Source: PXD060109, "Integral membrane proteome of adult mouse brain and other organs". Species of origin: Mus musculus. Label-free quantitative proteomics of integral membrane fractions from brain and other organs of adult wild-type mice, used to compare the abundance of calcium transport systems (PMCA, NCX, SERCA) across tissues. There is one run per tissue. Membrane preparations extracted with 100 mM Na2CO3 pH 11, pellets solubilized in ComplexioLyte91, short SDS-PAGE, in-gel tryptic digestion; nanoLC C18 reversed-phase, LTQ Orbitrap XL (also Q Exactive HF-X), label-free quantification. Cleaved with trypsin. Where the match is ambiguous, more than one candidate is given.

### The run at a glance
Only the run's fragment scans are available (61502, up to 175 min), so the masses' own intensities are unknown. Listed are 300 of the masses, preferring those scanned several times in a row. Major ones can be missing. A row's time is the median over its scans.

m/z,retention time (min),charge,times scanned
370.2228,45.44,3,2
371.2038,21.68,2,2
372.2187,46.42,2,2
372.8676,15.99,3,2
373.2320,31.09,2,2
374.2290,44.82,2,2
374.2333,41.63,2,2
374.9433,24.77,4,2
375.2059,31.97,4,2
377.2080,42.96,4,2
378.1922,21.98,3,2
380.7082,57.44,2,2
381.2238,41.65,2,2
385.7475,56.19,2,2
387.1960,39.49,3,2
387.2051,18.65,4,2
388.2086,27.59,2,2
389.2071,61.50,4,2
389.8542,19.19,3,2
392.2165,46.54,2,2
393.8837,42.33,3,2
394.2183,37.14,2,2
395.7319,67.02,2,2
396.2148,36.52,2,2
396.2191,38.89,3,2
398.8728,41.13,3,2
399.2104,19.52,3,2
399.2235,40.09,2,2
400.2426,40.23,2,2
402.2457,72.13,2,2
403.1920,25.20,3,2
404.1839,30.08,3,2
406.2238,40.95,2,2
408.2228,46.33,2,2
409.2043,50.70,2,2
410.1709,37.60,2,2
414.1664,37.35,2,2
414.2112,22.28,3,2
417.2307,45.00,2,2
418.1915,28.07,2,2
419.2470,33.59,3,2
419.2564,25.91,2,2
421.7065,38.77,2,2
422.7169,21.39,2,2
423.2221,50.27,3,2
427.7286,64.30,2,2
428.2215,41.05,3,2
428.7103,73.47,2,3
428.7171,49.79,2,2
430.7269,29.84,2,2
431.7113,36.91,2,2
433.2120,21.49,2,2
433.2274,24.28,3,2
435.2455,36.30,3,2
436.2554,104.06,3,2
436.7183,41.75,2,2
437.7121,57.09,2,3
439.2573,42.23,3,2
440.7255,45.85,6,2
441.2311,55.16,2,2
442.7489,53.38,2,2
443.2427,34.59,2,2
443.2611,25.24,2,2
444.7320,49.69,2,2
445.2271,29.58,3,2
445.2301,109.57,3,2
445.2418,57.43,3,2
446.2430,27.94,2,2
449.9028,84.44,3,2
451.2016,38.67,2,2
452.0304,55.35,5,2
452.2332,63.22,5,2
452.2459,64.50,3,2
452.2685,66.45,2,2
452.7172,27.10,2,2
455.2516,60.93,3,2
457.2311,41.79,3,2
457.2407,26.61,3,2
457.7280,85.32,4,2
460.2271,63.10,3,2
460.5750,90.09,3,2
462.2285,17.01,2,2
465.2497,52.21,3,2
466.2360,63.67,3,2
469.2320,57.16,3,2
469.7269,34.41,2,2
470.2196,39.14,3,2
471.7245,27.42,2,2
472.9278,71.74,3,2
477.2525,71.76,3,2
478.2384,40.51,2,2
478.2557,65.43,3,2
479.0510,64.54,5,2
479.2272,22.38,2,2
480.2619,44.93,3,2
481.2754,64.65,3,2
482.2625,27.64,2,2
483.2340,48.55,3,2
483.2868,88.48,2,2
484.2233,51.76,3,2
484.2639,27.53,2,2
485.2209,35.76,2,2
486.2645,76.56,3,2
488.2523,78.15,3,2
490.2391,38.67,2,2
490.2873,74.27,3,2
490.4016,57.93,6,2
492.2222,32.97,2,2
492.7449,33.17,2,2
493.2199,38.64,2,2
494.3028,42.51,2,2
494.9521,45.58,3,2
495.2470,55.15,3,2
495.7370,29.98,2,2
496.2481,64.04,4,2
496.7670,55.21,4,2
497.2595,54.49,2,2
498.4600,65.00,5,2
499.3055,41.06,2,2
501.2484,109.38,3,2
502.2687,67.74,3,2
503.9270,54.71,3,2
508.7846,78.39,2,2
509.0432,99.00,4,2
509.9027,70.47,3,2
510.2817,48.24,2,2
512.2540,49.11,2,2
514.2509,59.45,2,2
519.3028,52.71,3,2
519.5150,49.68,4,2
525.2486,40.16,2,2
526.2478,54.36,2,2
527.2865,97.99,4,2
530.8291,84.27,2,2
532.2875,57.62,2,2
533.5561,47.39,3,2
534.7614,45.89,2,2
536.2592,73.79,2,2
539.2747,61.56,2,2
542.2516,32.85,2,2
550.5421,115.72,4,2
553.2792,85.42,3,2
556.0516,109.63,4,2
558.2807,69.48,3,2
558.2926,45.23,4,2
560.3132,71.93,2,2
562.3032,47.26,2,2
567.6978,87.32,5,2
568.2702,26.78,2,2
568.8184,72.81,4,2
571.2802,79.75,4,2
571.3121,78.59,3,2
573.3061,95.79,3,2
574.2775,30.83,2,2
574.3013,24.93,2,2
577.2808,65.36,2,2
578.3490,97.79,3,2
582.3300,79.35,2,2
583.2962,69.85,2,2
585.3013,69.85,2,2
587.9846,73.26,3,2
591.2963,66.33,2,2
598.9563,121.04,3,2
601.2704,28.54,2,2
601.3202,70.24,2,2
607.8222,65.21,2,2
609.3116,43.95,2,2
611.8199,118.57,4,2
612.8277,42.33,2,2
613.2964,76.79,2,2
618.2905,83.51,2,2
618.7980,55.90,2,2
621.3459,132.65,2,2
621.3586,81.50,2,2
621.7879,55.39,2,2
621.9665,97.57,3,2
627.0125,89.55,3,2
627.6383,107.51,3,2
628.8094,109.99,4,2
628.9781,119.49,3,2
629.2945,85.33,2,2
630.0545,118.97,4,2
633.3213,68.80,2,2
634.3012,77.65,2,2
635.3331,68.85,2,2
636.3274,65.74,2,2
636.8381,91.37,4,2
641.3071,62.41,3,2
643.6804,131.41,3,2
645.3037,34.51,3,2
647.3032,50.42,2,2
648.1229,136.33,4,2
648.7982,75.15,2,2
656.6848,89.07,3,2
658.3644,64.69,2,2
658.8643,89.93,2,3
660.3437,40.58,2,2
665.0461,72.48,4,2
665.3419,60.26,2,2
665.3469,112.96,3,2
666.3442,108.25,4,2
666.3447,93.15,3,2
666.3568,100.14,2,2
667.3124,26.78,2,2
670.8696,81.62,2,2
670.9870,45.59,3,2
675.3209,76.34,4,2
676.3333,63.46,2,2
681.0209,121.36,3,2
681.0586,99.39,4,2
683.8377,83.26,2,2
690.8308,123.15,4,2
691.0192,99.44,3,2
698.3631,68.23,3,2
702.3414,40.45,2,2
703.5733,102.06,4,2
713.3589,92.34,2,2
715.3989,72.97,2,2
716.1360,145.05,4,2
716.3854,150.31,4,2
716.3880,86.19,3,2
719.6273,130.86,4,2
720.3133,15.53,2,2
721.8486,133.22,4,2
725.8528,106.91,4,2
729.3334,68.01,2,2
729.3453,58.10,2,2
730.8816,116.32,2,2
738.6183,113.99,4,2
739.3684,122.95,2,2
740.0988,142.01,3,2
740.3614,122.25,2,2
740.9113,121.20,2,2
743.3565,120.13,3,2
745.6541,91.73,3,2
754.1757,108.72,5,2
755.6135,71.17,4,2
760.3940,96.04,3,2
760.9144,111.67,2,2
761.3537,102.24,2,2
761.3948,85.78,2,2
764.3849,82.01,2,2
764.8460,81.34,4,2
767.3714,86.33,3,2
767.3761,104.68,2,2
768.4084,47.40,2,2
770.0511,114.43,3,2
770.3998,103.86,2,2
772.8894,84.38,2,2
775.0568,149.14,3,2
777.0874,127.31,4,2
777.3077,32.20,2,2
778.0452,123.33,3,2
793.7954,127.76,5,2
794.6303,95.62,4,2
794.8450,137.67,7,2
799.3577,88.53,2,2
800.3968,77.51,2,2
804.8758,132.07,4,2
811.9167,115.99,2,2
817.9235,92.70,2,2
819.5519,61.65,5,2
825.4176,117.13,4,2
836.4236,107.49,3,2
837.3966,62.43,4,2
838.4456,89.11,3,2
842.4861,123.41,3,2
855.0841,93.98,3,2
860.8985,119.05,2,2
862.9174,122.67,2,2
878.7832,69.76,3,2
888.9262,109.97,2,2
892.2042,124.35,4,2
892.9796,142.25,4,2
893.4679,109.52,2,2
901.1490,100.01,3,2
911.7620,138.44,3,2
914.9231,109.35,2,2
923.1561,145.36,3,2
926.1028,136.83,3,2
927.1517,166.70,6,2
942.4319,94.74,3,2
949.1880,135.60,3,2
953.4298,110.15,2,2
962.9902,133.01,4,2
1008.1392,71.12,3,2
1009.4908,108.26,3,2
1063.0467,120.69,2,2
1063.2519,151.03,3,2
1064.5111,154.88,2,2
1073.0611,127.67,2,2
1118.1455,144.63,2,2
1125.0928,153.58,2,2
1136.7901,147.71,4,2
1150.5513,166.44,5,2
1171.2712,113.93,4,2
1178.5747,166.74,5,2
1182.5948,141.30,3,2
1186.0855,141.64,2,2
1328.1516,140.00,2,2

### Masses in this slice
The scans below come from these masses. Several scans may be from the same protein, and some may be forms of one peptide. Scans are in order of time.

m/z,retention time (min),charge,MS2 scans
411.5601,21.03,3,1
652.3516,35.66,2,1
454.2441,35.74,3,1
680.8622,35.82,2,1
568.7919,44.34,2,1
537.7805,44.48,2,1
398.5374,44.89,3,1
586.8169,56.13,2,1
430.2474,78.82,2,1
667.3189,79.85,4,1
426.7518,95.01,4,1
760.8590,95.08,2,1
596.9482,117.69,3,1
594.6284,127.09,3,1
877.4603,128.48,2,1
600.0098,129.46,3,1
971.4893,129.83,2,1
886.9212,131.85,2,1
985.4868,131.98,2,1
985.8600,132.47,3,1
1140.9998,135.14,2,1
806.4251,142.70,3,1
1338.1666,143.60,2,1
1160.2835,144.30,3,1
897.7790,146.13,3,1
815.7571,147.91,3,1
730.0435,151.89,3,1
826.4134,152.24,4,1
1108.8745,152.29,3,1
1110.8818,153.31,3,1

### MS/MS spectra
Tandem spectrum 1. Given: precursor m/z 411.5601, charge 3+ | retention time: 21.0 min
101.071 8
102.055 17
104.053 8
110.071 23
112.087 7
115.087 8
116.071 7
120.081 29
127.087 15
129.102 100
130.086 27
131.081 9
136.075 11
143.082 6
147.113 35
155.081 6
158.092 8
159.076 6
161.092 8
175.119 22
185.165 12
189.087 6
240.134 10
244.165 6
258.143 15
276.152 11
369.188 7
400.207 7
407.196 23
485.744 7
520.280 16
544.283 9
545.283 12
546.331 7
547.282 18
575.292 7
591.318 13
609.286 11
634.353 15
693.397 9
Best match: KKQEQALMEK - 99%
Fragment ions:
- Q immonium, 101.07
- E immonium, 102.06
- M immonium, 104.05
- b2++, 129.10
- y1-NH3, 130.09
- y1, 147.11
- y2-H2O, 258.14
- y2, 276.15
- y3, 407.20
- y4, 520.28
- y5, 591.32

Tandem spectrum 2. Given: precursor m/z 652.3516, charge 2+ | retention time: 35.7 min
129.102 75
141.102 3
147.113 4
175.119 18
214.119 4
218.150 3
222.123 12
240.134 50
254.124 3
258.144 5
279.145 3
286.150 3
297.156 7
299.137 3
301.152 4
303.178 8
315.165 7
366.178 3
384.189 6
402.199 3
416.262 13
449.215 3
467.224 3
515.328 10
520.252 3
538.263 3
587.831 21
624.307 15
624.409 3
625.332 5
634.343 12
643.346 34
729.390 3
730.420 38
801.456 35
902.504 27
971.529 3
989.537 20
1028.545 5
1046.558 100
Best match: EKGSTASQVLQR - 99%
Fragment ions:
- y1, 175.12
- b2-H2O, 240.13
- b2, 258.14
- y2-NH3, 286.15
- b3-H2O, 297.16
- y2, 303.18
- b3, 315.17
- b4-H2O, 384.19
- b4, 402.20
- y3, 416.26
- y4, 515.33
- y11++, 587.83
- p-H2O++, 643.35
- y6, 730.42
- y7, 801.46
- y8, 902.50
- y9-H2O, 971.53
- y9, 989.54
- y10-H2O, 1028.55
- y10, 1046.56

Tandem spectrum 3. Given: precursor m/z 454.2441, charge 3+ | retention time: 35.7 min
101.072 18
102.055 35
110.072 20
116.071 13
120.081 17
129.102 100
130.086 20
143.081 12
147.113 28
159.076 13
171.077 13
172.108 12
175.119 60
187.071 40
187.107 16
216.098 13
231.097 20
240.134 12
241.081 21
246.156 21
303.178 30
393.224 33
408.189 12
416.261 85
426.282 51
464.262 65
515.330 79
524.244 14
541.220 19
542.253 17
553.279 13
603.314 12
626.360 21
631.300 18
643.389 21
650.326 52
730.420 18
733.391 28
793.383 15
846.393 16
Best match: (cam)-EKGSTASQVLQR - 40%; else EK(cam)GSTASQVLQR - 20%; else E(cam)KGSTASQVLQR - 15%; else something unlisted - 25%
These differ only in where the modification sits.
Fragment ions (first sequence):
- Q immonium, 101.07
- E immonium, 102.06
- a1, 159.08
- y1, 175.12
- b1, 187.07
- y2, 303.18
- y3, 416.26
- y4, 515.33
- b5-H2O, 542.25
- y5-NH3, 626.36
- b6, 631.30
- y5, 643.39
- y6, 730.42
- b8, 846.39

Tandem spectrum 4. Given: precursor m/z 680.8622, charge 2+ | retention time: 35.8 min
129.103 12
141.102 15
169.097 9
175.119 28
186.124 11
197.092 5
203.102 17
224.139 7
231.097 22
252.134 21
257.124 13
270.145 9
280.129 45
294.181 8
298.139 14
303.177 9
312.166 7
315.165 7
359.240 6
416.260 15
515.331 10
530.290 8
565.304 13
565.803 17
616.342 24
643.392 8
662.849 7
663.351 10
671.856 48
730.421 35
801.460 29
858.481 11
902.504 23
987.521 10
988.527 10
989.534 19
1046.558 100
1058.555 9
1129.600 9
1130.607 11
Compared with scan 2, this peptide measures about 57.02 Da heavier. Recurring here: that scan's y2, y3, y4, y6, y7, y8, y9 and y10. Moved by the same mass, divided by the ion's charge: that scan's b2 to 315.17, y11++ to 616.34.
Best match: EK(cam)GSTASQVLQR - 60%; else (cam)-EKGSTASQVLQR - 10%; else something unlisted - 30%
These differ only in where the modification sits.
Fragment ions (first sequence):
- y1, 175.12
- b2-NH3, 298.14
- y2, 303.18
- b2, 315.17
- y3, 416.26
- y4, 515.33
- y11++, 616.34
- y5, 643.39
- p-H2O++, 671.86
- y6, 730.42
- y7, 801.46
- y8, 902.50
- y9, 989.53
- y10, 1046.56
- b10, 1058.56

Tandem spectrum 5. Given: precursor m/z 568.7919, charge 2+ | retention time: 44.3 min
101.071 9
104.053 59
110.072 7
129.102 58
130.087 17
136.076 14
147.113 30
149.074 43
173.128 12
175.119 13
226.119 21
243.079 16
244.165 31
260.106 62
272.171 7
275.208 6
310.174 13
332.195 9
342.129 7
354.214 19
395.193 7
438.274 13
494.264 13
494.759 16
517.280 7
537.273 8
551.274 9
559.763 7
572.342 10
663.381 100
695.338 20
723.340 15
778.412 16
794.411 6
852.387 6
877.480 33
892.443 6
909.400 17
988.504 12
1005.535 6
Best match: MQVDPQKYK - 99%
Fragment ions:
- Q immonium, 101.07
- M immonium, 104.05
- y1-H2O, 129.10
- y1-NH3, 130.09
- Y immonium, 136.08
- y1, 147.11
- int. PQ, 226.12
- b2-NH3, 243.08
- b2, 260.11
- y2, 310.17
- y5++, 332.20
- int. PQK, 354.21
- y3, 438.27
- y8-H2O++, 494.26
- y8-NH3++, 494.76
- int. PQKY, 517.28
- y5, 663.38
- y6, 778.41
- y7, 877.48
- y8-NH3, 988.50
- y8, 1005.54

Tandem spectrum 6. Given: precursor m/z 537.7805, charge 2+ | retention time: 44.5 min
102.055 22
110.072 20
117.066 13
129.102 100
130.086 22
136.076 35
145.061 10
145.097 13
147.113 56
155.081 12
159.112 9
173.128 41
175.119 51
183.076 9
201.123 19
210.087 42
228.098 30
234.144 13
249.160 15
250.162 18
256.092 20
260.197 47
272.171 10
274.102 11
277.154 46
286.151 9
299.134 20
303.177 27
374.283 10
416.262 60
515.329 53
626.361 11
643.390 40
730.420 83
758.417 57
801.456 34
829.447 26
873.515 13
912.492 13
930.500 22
Against scan 2, this peptide measures about 229.14 Da lighter. Shared peaks include that scan's y1, y2, y3 and y4.
Best match: GSTAS(fo)QVLQR - 50%; else GST(fo)ASQVLQR - 35%
These differ only in where the modification sits.
Fragment ions (first sequence):
- a2, 117.07
- b2, 145.06
- y1, 175.12
- b3-H2O, 228.10
- y2-NH3, 286.15
- b4-H2O, 299.13
- y2, 303.18
- y3, 416.26
- y4, 515.33
- y5-NH3, 626.36
- y5, 643.39
- y6, 758.42
- y7, 829.45
- y8-H2O, 912.49
- y8, 930.50

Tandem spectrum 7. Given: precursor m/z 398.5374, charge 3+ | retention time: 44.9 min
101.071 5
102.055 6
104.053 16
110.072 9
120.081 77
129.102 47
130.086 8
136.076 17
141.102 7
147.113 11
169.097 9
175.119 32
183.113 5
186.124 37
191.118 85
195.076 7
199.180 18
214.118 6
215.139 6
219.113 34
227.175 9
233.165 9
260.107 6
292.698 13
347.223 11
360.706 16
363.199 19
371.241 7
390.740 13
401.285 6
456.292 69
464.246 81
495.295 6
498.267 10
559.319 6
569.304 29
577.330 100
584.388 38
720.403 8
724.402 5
Best match: MQVDPQK(cam)YK - 40%; else something unlisted - 60%
Fragment ions:
- Q immonium, 101.07
- M immonium, 104.05
- y1-H2O, 129.10
- y1-NH3, 130.09
- Y immonium, 136.08
- y1, 147.11
- b2, 260.11
- y5++, 360.71
- y3, 495.30
- y5, 720.40

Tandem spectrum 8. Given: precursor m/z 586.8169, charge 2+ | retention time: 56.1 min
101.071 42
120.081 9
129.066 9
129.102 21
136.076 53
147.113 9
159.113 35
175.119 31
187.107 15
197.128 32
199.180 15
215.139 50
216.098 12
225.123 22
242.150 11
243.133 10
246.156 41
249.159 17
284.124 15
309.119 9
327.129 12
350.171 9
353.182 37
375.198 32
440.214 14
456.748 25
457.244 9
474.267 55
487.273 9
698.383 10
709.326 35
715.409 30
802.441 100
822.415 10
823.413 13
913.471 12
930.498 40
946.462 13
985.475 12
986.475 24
Best match: ELQSQIVEAR - 99%
Fragment ions:
- Q immonium, 101.07
- y1, 175.12
- a2, 215.14
- int. QS, 216.10
- b2-H2O, 225.12
- int. LQ, 242.15
- b2, 243.13
- y2, 246.16
- b3-H2O, 353.18
- y3, 375.20
- b4-H2O, 440.21
- y8-H2O++, 456.75
- y4-NH3, 457.24
- y4, 474.27
- y6-NH3, 698.38
- y6, 715.41
- y7, 802.44
- y8-NH3, 913.47
- y8, 930.50

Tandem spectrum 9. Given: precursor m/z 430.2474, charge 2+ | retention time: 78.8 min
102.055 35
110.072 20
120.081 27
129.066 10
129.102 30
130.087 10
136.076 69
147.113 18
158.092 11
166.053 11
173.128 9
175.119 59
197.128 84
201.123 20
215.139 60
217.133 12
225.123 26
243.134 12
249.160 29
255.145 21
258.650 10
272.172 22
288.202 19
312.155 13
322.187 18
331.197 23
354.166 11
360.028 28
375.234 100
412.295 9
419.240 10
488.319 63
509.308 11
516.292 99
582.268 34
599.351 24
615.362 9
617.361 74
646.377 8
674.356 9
Best match: ELEISLR - 99%
Fragment ions:
- a1, 102.06
- y1-NH3, 158.09
- int. IS-CO, 173.13
- y1, 175.12
- int. IS, 201.12
- a2, 215.14
- b2-H2O, 225.12
- b2, 243.13
- y2, 288.20
- b3-H2O, 354.17
- y3, 375.23
- y4, 488.32
- y5-H2O, 599.35
- y5, 617.36

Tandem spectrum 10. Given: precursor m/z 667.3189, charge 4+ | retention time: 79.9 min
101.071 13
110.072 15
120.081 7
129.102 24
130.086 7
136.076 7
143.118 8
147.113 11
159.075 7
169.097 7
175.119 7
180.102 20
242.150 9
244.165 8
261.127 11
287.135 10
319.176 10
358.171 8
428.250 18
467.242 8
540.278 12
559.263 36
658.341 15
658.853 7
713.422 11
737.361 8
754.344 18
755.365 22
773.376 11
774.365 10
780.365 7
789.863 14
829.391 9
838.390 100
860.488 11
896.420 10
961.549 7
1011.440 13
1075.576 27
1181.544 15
Best match: unassigned

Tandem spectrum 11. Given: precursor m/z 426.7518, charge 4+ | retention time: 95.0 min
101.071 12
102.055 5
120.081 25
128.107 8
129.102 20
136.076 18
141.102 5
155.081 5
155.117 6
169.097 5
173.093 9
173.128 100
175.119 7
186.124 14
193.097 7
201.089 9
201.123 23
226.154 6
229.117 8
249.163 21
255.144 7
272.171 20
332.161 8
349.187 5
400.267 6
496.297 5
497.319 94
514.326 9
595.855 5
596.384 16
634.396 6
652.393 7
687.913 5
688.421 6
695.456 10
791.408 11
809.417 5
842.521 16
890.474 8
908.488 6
Best match: TVEALYK(cam)FVVPKPR - 90%
Fragment ions:
- E immonium, 102.06
- F immonium, 120.08
- Y immonium, 136.08
- int. EA-CO, 173.09
- a2, 173.13
- y1, 175.12
- int. EA, 201.09
- b2, 201.12
- int. PK, 226.15
- int. VE, 229.12
- y4++, 249.16
- y2-NH3, 255.14
- y2, 272.17
- int. YK(cam), 349.19
- y3, 400.27
- y4, 497.32
- y8++, 514.33
- y9++, 595.86
- y5, 596.38
- y10++, 652.39
- y11++, 687.91
- y11++ isotope, 688.42
- y6, 695.46
- y7, 842.52

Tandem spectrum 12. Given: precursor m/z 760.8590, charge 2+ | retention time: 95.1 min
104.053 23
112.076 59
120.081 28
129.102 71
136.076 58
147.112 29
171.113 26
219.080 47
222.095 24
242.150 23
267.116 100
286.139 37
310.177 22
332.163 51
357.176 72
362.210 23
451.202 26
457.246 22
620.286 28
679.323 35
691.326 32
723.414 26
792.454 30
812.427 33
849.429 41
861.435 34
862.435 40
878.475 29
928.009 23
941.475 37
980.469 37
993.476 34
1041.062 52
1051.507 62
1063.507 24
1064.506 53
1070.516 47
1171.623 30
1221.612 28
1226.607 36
Best match: MYK(fo)EEGLNAFYK - 85%; else something unlisted - 15%
Fragment ions:
- M immonium, 104.05
- F immonium, 120.08
- y1-H2O, 129.10
- Y immonium, 136.08
- y1, 147.11
- a2, 267.12
- y2, 310.18
- b3, 451.20
- y3, 457.25
- y7, 812.43
- y8, 941.48
- y9, 1070.52
- y10, 1226.61

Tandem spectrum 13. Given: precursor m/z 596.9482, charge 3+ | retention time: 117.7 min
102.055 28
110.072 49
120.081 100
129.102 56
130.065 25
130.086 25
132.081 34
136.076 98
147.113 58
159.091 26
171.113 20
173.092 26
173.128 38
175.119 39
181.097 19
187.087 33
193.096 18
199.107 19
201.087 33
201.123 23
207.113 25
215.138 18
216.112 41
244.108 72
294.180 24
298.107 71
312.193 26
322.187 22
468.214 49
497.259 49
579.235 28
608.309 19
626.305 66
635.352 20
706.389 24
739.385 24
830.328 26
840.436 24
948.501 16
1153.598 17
Best match: GWAPTLIGYSM(ox)QGLC(triox)K - 40%; else something unlisted - 60%
Fragment ions:
- y1-H2O, 129.10
- y1-NH3, 130.09
- Y immonium, 136.08
- y1, 147.11
- W immonium, 159.09
- a2, 216.11
- b2, 244.11
- int. PTL-H2O, 294.18
- y2, 298.11
- int. PTL, 312.19
- y4, 468.21

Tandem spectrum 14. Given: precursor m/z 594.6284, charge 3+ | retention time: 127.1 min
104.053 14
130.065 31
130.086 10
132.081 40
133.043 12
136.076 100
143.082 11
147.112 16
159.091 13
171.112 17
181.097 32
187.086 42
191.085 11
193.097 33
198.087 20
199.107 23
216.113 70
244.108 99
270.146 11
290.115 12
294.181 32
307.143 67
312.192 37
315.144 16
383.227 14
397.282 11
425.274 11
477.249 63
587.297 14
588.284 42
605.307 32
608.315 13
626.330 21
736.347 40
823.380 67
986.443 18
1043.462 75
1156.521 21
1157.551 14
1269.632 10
Best match: GWAPTLIGYSMQGLC(cam)K - 99%
Fragment ions:
- M immonium, 104.05
- y1-NH3, 130.09
- C(cam) immonium, 133.04
- Y immonium, 136.08
- y1, 147.11
- W immonium, 159.09
- int. IG, 171.11
- int. PT-H2O, 181.10
- int. PT, 199.11
- a2, 216.11
- b2, 244.11
- int. APT, 270.15
- y2-NH3, 290.12
- int. PTL-H2O, 294.18
- y2, 307.14
- int. PTL, 312.19
- b3, 315.14
- int. APTL, 383.23
- int. PTLI, 425.27
- y4, 477.25
- y5-NH3, 588.28
- y5, 605.31
- b6-H2O, 608.32
- b6, 626.33
- y6, 736.35
- y7, 823.38
- y8, 986.44
- y9, 1043.46
- y11, 1269.63

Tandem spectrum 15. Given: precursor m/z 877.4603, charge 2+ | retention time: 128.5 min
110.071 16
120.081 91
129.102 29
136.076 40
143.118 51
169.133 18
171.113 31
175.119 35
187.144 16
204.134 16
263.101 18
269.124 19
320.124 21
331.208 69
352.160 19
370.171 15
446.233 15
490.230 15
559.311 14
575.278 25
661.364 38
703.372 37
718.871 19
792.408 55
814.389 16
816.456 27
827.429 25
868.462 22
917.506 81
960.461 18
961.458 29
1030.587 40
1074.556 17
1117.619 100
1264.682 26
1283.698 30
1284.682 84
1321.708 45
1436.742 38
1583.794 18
Best match: GIFN(deam)GFSITLKEDGVR - 99%
Fragment ions:
- F immonium, 120.08
- a2, 143.12
- b2, 171.11
- y1, 175.12
- int. FN(deam), 263.10
- int. FN(deam)G, 320.12
- y3, 331.21
- y4, 446.23
- b5, 490.23
- y10++, 559.31
- y5, 575.28
- y12++, 661.36
- y6, 703.37
- y13++, 718.87
- y14++, 792.41
- y7, 816.46
- p-H2O++, 868.46
- y8, 917.51
- y9, 1030.59
- y10, 1117.62
- y11, 1264.68
- y12, 1321.71
- y13, 1436.74
- y14, 1583.79

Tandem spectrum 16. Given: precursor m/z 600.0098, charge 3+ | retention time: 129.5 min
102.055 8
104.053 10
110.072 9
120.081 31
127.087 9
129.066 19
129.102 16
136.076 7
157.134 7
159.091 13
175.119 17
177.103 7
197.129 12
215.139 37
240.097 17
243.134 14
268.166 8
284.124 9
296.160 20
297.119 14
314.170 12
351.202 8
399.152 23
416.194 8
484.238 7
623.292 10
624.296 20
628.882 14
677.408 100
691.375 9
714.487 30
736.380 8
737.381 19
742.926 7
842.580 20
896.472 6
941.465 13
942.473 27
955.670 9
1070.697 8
Best match: ELAMPGEDLKLSLILR - 99%
Fragment ions:
- a1, 102.06
- M immonium, 104.05
- y1, 175.12
- a2, 215.14
- b2, 243.13
- int. PGE, 284.12
- b3-H2O, 296.16
- b3, 314.17
- int. PGED, 399.15
- y11++, 628.88
- y12++, 677.41
- y6, 714.49
- y13++, 742.93
- y7, 842.58
- y8, 955.67
- y9, 1070.70

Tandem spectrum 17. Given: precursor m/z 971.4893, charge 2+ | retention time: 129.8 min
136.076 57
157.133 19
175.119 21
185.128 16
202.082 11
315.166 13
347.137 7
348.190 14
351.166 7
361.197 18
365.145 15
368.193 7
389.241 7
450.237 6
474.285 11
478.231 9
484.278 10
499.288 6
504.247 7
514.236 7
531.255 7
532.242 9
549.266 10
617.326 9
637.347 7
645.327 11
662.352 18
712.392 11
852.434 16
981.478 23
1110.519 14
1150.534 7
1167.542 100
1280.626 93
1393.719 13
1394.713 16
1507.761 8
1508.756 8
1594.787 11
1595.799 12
Best match: ALYSNILGEENTYLWR - 99%
Fragment ions:
- Y immonium, 136.08
- a2, 157.13
- y1, 175.12
- b2, 185.13
- int. SN, 202.08
- int. SNI, 315.17
- int. YSN-H2O, 347.14
- b3, 348.19
- y2, 361.20
- int. YSN, 365.15
- y3, 474.29
- int. LYSN, 478.23
- b5-H2O, 531.26
- b5-NH3, 532.24
- b5, 549.27
- y4, 637.35
- b6-NH3, 645.33
- b6, 662.35
- y6, 852.43
- y7, 981.48
- y8, 1110.52
- y9, 1167.54
- y10, 1280.63
- y11, 1393.72
- y11 isotope, 1394.71
- y12, 1507.76
- y12 isotope, 1508.76
- y13, 1594.79
- y13 isotope, 1595.80

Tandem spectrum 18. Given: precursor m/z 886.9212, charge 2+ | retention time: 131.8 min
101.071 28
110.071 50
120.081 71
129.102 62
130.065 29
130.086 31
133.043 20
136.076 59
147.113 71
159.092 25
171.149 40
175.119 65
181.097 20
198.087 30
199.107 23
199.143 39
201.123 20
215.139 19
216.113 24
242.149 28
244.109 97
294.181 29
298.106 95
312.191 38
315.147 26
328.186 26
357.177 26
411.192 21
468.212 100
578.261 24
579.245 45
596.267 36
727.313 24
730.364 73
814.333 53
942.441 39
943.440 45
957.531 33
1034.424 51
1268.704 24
Compared with scan 14, this peptide measures about 9.04 Da lighter. Shared peaks include that scan's b2, b3 and y1. Moved by the same mass: that scan's y2 to 298.11, y4 to 468.21, y5 to 596.27, y6 to 727.31, y7 to 814.33.
Best match: GWAPTLIGYSMQGLC(triox)K - 90%
Fragment ions:
- Q immonium, 101.07
- y1-H2O, 129.10
- y1-NH3, 130.09
- Y immonium, 136.08
- y1, 147.11
- W immonium, 159.09
- int. PT-H2O, 181.10
- int. PT, 199.11
- int. TL, 215.14
- a2, 216.11
- b2, 244.11
- int. PTL-H2O, 294.18
- y2, 298.11
- int. PTL, 312.19
- b3, 315.15
- y3, 411.19
- y4, 468.21
- y5-NH3, 579.25
- y5, 596.27
- y6, 727.31
- y7, 814.33
- y9, 1034.42

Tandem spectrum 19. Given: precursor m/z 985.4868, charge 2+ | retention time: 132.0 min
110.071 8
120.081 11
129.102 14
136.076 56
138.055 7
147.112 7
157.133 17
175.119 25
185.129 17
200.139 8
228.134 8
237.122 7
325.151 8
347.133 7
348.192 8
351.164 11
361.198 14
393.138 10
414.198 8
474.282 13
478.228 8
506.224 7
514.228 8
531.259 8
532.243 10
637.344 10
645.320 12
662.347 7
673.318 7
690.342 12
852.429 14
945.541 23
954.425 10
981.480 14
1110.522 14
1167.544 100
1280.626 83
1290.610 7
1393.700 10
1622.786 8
Compared with scan 17, this peptide measures about 28.00 Da heavier. Shared peaks include that scan's y3, y4, y6, y7, y8, y9, y10 and y11. Shifted by that mass: scan 17's b6 to 690.34, y13 to 1622.79.
Best match: ALYS(fo)NILGEENTYLWR - 75%; else something unlisted - 25%
Fragment ions:
- Y immonium, 136.08
- a2, 157.13
- y1, 175.12
- b2, 185.13
- int. NI-CO, 200.14
- int. NI, 228.13
- b3, 348.19
- y2, 361.20
- int. YS(fo)N, 393.14
- y3, 474.28
- int. LYS(fo)N, 506.22
- y4, 637.34
- a6, 662.35
- b6-NH3, 673.32
- b6, 690.34
- y6, 852.43
- y7, 981.48
- y8, 1110.52
- y9, 1167.54
- y10, 1280.63
- y11, 1393.70
- y13, 1622.79

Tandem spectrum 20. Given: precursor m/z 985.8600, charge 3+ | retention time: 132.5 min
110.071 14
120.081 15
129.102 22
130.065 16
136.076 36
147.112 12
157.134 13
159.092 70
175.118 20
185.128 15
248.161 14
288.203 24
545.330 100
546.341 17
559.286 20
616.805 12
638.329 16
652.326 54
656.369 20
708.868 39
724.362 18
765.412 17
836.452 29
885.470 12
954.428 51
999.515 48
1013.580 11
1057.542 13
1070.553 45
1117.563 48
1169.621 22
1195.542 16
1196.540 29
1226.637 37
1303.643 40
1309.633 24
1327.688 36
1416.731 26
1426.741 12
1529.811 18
Best match: AITETAHPPQAWILVTGVAYYQPSLTK - 99%
Fragment ions:
- H immonium, 110.07
- y1-H2O, 129.10
- Y immonium, 136.08
- y1, 147.11
- a2, 157.13
- W immonium, 159.09
- b2, 185.13
- y2, 248.16
- y5, 545.33
- b11++, 559.29
- b12++, 652.33
- b13++, 708.87
- b7, 724.36
- b14++, 765.41
- y7, 836.45
- b17-NH3++, 885.47
- y8, 999.52
- y9, 1070.55
- b11, 1117.56
- y10, 1169.62
- y11, 1226.64
- b12, 1303.64
- y12, 1327.69
- b13, 1416.73
- b14, 1529.81

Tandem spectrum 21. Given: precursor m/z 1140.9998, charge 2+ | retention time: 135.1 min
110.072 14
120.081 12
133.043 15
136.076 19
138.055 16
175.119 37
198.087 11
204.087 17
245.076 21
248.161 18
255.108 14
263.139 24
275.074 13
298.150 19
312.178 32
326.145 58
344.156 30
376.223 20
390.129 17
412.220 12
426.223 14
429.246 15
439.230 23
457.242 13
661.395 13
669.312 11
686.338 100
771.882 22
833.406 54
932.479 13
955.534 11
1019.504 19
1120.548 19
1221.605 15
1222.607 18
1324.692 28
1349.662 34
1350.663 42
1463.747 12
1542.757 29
Best match: EYDEDSPGGNFDFFSNLVTK - 60%; else something unlisted - 40%
Fragment ions:
- F immonium, 120.08
- Y immonium, 136.08
- y2, 248.16
- int. PGGN, 326.15
- b3-H2O, 390.13
- y6, 661.40
- y12-NH3++, 686.34
- y14++, 771.88
- y8, 955.53
- y14, 1542.76

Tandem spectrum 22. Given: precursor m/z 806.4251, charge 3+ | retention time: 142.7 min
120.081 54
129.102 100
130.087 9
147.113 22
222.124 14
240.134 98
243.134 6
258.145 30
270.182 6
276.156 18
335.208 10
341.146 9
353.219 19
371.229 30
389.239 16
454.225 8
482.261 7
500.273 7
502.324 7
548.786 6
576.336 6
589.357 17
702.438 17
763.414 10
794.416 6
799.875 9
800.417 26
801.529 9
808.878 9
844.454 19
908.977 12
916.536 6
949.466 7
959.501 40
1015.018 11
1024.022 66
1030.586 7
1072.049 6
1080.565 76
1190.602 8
Best match: EKIETELRDIC(cam)NDVLSLLEK - 99%
Fragment ions:
- y1-H2O, 129.10
- y1-NH3, 130.09
- y1, 147.11
- b2-H2O, 240.13
- int. IE, 243.13
- b2, 258.15
- y2, 276.16
- b3-H2O, 353.22
- b3, 371.23
- y3, 389.24
- b4-H2O, 482.26
- b4, 500.27
- y4, 502.32
- b9-H2O++, 548.79
- y5, 589.36
- y6, 702.44
- y19+++, 763.41
- b13-H2O++, 799.88
- p-H2O+++, 800.42
- b13++, 808.88
- y14++, 844.45
- y15++, 908.98
- y8, 916.54
- b16-H2O++, 949.47
- y16++, 959.50
- b17++, 1015.02
- y17++, 1024.02
- y9, 1030.59
- y18-NH3++, 1072.05
- y18++, 1080.57
- y10, 1190.60

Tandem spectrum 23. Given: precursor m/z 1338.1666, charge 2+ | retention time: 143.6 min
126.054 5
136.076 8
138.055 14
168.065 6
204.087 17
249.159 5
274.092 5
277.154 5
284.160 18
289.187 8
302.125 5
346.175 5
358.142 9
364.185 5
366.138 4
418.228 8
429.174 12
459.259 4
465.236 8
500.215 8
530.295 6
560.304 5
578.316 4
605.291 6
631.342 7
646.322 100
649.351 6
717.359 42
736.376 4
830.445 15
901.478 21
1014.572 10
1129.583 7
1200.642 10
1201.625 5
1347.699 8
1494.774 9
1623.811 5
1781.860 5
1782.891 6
Best match: TSLYLASSASAEFFADIALAPMEAAK - 99%
Fragment ions:
- Y immonium, 136.08
- int. LY-CO, 249.16
- int. LY, 277.15
- b3-H2O, 284.16
- y3, 289.19
- int. SLY-H2O, 346.18
- int. PME, 358.14
- int. SLY, 364.19
- y4, 418.23
- b4, 465.24
- int. PMEAA, 500.22
- b5-H2O, 560.30
- b5, 578.32
- b6-H2O, 631.34
- y6, 646.32
- b6, 649.35
- y7, 717.36
- b7, 736.38
- y8, 830.45
- y9, 901.48
- y10, 1014.57
- y11, 1129.58
- y12, 1200.64
- y13, 1347.70
- y14, 1494.77
- y15, 1623.81
- y17, 1781.86

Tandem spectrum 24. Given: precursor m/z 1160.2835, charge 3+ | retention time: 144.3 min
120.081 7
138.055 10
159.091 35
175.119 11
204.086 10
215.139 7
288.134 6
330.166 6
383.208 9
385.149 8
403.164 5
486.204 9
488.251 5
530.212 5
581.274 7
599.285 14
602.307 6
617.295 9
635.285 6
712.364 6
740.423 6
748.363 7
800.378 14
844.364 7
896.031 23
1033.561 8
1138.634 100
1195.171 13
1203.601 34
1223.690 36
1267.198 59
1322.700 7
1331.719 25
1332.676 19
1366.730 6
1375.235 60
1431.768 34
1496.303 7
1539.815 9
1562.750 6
Best match: ITWSELSESGLPLC(cam)DVVINLAGENILNPLRR - 90%
Fragment ions:
- W immonium, 159.09
- y1, 175.12
- b2, 215.14
- int. TW, 288.13
- int. SEL, 330.17
- b3-H2O, 383.21
- int. WSE-H2O, 385.15
- int. WSE, 403.16
- int. PLC(cam)D, 486.20
- b4, 488.25
- b5-H2O, 599.29
- b5, 617.30
- b6-H2O, 712.36
- y13++, 740.42
- y16++, 896.03
- y18++, 1033.56
- y20++, 1138.63
- y21++, 1195.17
- y22++, 1223.69
- y23++, 1267.20
- y24++, 1331.72
- y25-NH3++, 1366.73
- y25++, 1375.24
- y26++, 1431.77
- y27++, 1496.30
- y28++, 1539.82

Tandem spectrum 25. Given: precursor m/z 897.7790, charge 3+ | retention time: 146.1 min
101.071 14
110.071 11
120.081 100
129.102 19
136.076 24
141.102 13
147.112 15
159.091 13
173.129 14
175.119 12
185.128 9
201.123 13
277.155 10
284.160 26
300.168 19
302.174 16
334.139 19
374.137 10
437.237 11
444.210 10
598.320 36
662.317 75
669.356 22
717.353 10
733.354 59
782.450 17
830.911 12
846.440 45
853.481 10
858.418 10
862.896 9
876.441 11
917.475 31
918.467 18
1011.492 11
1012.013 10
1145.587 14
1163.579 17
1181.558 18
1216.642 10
Compared with scan 23, this peptide measures about 16.00 Da heavier. Shifted by that mass: that scan's y6 to 662.32, y7 to 733.35, y8 to 846.44, y9 to 917.48, y11 to 1145.59.
Best match: TSLYLASSASAEFFADIALAPM(ox)EAAK - 90%
Fragment ions:
- F immonium, 120.08
- y1-H2O, 129.10
- Y immonium, 136.08
- y1, 147.11
- int. LA, 185.13
- y2-NH3, 201.12
- int. LY, 277.16
- b3-H2O, 284.16
- b3, 302.17
- int. FAD, 334.14
- int. PM(ox)E, 374.14
- y6-CH4SO, 598.32
- y6, 662.32
- y7-CH4SO, 669.36
- y7, 733.35
- y8, 846.44
- y9-CH4SO, 853.48
- b9-H2O, 876.44
- y9, 917.48
- y11, 1145.59
- b12, 1181.56

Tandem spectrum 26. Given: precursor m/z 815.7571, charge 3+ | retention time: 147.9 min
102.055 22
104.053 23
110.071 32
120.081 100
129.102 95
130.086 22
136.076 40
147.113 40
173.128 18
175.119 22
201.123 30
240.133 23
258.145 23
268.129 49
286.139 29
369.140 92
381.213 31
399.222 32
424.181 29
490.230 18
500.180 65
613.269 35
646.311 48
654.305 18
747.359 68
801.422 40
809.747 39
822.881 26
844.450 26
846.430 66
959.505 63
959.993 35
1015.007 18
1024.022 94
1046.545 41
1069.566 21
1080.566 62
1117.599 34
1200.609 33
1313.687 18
Best match: (fo)-EKIETELRDIC(cam)NDVLSLLEK - 35%; else something unlisted - 65%
Fragment ions:
- E immonium, 102.06
- y1-H2O, 129.10
- y1-NH3, 130.09
- y1, 147.11
- a2, 258.15
- b2-H2O, 268.13
- b2, 286.14
- b3-H2O, 381.21
- b3, 399.22
- p-H2O+++, 809.75
- b13++, 822.88
- y14++, 844.45
- y16++, 959.51
- y17-H2O++, 1015.01
- y17++, 1024.02
- y18++, 1080.57

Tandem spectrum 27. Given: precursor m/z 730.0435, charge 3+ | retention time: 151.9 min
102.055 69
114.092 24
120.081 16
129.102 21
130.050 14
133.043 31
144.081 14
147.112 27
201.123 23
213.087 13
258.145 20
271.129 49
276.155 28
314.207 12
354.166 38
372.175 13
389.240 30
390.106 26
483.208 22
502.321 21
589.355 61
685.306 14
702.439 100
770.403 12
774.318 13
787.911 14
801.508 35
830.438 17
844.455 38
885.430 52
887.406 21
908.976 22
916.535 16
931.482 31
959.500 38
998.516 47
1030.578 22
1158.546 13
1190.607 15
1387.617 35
Relative to scan 22, this peptide measures about 229.14 Da lighter. Shared peaks include scan 22's y5, y6, y8, y9, y10, y14++, y15++ and y16++. Moved by the same mass: scan 22's b4 to 271.13 (b2 here).
Best match: (fo)-IETELRDIC(cam)NDVLSLLEK - 85%; else something unlisted - 15%
Fragment ions:
- E immonium, 102.06
- a1, 114.09
- y1-H2O, 129.10
- C(cam) immonium, 133.04
- y1, 147.11
- int. LS, 201.12
- y2-H2O, 258.15
- b2, 271.13
- y2, 276.16
- int. LSL, 314.21
- b3-H2O, 354.17
- b3, 372.18
- y3, 389.24
- int. C(cam)ND, 390.11
- b4-H2O, 483.21
- y4, 502.32
- y5, 589.36
- b11-H2O++, 685.31
- y6, 702.44
- b6, 770.40
- y13++, 787.91
- y7, 801.51
- y14++, 844.46
- b7, 885.43
- y15++, 908.98
- y8, 916.54
- y16++, 959.50
- b8, 998.52
- y9, 1030.58
- b9, 1158.55
- y10, 1190.61
- b11, 1387.62

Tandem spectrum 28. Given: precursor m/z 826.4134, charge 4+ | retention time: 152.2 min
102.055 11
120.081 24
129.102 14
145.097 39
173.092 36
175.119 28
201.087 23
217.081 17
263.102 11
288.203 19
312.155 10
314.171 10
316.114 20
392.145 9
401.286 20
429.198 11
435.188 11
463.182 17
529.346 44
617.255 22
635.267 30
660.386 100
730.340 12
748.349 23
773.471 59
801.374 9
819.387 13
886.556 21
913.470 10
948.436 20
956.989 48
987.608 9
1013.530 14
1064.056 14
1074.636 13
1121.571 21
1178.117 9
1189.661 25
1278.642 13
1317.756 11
Best match: TAFDEAIAELDTLSEESYKDSTLIMQLLR - 99%
Fragment ions:
- E immonium, 102.06
- F immonium, 120.08
- a2, 145.10
- b2, 173.09
- y1, 175.12
- int. EA, 201.09
- int. DT, 217.08
- int. FD, 263.10
- y2, 288.20
- int. EAI, 314.17
- int. DEA, 316.11
- int. FDE, 392.15
- y3, 401.29
- int. DEAI, 429.20
- b4, 435.19
- int. AFDE, 463.18
- y4, 529.35
- b6-H2O, 617.26
- b6, 635.27
- y5, 660.39
- b7-H2O, 730.34
- b7, 748.35
- y6, 773.47
- b8-H2O, 801.37
- b8, 819.39
- y7, 886.56
- y15++, 913.47
- b9, 948.44
- y16++, 956.99
- y8, 987.61
- y17++, 1013.53
- y18++, 1064.06
- y9, 1074.64
- y19++, 1121.57
- y20++, 1178.12
- y10, 1189.66
- y11, 1317.76

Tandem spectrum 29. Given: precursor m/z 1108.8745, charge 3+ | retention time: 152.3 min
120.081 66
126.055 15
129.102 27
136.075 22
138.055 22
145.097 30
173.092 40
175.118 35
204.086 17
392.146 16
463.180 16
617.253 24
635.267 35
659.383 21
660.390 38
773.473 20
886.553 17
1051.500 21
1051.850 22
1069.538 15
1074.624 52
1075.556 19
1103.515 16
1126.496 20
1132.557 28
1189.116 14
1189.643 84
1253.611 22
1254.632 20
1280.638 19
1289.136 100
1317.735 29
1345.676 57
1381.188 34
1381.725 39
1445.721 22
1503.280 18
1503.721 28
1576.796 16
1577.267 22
Relative to scan 28, this peptide measures about 21.98 Da heavier. The peaks in common include scan 28's b6, y1, y5, y6, y7, y9, y10 and y11. Moved by the same mass, divided by the ion's charge: that scan's y19++ to 1132.56, y20++ to 1189.12.
Best match: TAFDEAIAELDTLSEESYKDSTLIMQLLR and a sodium ion in place of a proton (+21.982 Da), position not fixed by the fragments - 90%
Fragment ions:
- F immonium, 120.08
- Y immonium, 136.08
- a2, 145.10
- b2, 173.09
- y1, 175.12
- int. FDE, 392.15
- int. AFDE, 463.18
- b6-H2O, 617.25
- b6, 635.27
- y11++, 659.38
- y5, 660.39
- y6, 773.47
- y7, 886.55
- y9, 1074.62
- y19++, 1132.56
- y20++, 1189.12
- y10, 1189.64
- y21++, 1253.61
- y22-NH3++, 1280.64
- y22++, 1289.14
- y11, 1317.74
- y23++, 1345.68
- y24++, 1381.19
- y25++, 1445.72
- y27++, 1576.80

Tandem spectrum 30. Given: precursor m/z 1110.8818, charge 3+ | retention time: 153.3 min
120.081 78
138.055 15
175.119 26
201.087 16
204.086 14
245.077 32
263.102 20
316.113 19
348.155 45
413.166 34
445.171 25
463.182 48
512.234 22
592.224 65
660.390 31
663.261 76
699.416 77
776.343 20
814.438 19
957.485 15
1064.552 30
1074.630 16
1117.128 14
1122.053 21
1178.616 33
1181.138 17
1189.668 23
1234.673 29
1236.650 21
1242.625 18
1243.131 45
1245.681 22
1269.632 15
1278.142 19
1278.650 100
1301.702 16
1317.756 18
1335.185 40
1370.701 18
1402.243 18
Best match: (fo)-TAFDEAIAELDTLSEESYKDSTLIMQLLR - 40%; else something unlisted - 60%
Fragment ions:
- F immonium, 120.08
- y1, 175.12
- b2, 201.09
- int. DE, 245.08
- int. FD, 263.10
- int. DEA, 316.11
- b3, 348.16
- b4-H2O, 445.17
- b4, 463.18
- b5, 592.22
- y5, 660.39
- b6, 663.26
- b7, 776.34
- y9, 1074.63
- y10, 1189.67
- y21++, 1242.63
- y21++ isotope, 1243.13
- y22-NH3++, 1269.63
- y22++, 1278.14
- y11, 1317.76

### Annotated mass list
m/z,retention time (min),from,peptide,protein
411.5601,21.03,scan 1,KKQEQALMEK,Fmnl2
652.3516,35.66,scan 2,EKGSTASQVLQR,Slc25a3
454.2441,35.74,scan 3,(cam)-EKGSTASQVLQR (only a guess),"Slc25a3, if the peptide is right"
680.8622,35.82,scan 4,EK(cam)GSTASQVLQR (uncertain),"Slc25a3, if the peptide is right"
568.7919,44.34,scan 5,MQVDPQKYK,Slc25a3
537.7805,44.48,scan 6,GSTAS(fo)QVLQR (site uncertain),Slc25a3
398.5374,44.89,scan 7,MQVDPQK(cam)YK (only a guess),"Slc25a3, if the peptide is right"
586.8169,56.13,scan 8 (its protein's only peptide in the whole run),ELQSQIVEAR,Dpm3 (rests on one peptide)
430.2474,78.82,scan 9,ELEISLR,Fmnl2 (or a close relative)
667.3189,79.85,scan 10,unknown,-
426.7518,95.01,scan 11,TVEALYK(cam)FVVPKPR,Slc25a3
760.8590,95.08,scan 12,MYK(fo)EEGLNAFYK,Slc25a3
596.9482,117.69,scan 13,GWAPTLIGYSM(ox)QGLC(triox)K (only a guess),"Slc25a3, if the peptide is right"
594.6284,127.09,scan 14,GWAPTLIGYSMQGLC(cam)K,Slc25a3
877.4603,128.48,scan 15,GIFN(deam)GFSITLKEDGVR,Slc25a3
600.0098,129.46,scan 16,ELAMPGEDLKLSLILR,Tufm
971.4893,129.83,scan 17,ALYSNILGEENTYLWR,Slc25a3
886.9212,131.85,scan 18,GWAPTLIGYSMQGLC(triox)K,Slc25a3
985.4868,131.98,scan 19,ALYS(fo)NILGEENTYLWR (uncertain),"Slc25a3, if the peptide is right"
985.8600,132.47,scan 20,AITETAHPPQAWILVTGVAYYQPSLTK,Sdr39u1
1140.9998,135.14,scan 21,EYDEDSPGGNFDFFSNLVTK (uncertain),"Sdr39u1, if the peptide is right"
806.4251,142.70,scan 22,EKIETELRDIC(cam)NDVLSLLEK,Ywhaz
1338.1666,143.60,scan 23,TSLYLASSASAEFFADIALAPMEAAK,Slc25a3
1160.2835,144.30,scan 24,ITWSELSESGLPLC(cam)DVVINLAGENILNPLRR,Sdr39u1
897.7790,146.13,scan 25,TSLYLASSASAEFFADIALAPM(ox)EAAK,Slc25a3
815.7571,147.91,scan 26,(fo)-EKIETELRDIC(cam)NDVLSLLEK (only a guess),"Ywhaz, if the peptide is right"
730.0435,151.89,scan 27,(fo)-IETELRDIC(cam)NDVLSLLEK,Ywhaz
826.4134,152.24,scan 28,TAFDEAIAELDTLSEESYKDSTLIMQLLR,Ywhaz
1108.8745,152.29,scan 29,"TAFDEAIAELDTLSEESYKDSTLIMQLLR and a sodium ion in place of a proton (+21.982 Da), position not fixed by the fragments",Ywhaz
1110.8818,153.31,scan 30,(fo)-TAFDEAIAELDTLSEESYKDSTLIMQLLR (only a guess),"Ywhaz, if the peptide is right"

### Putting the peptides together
- Scans 1 and 9: 2 peptides of Formin-like protein 2 (Fmnl2, A2APV2). These scans cover residues 109-115 and 991-1000 of its 1086 residues. 1 of the peptides could also come from a close relative.
- Scans 2, 5, 6, 11, 12, 14, 15, 17, 18, 23 and 25: 9 peptides of Solute carrier family 25 member 3 (Slc25a3, Q8VEM8). These scans cover residues 88-112, 117-132, 141-182, 202-213, 236-249 and 289-300 of its 357 residues. Scans 3, 4, 7, 13 and 19 may belong here too.
- Scans 20 and 24: 2 peptides of Epimerase family protein SDR39U1 (Sdr39u1, Q5M8N4). These scans cover residues 39-69 and 92-118 of its 293 residues. Scan 21 may belong here too.
- Scans 22, 27, 28 and 29: 3 peptides of 14-3-3 protein zeta/delta (Ywhaz, P63101). These scans cover residues 84-103 and 194-222 of its 245 residues. Scans 26 and 30 may belong here too.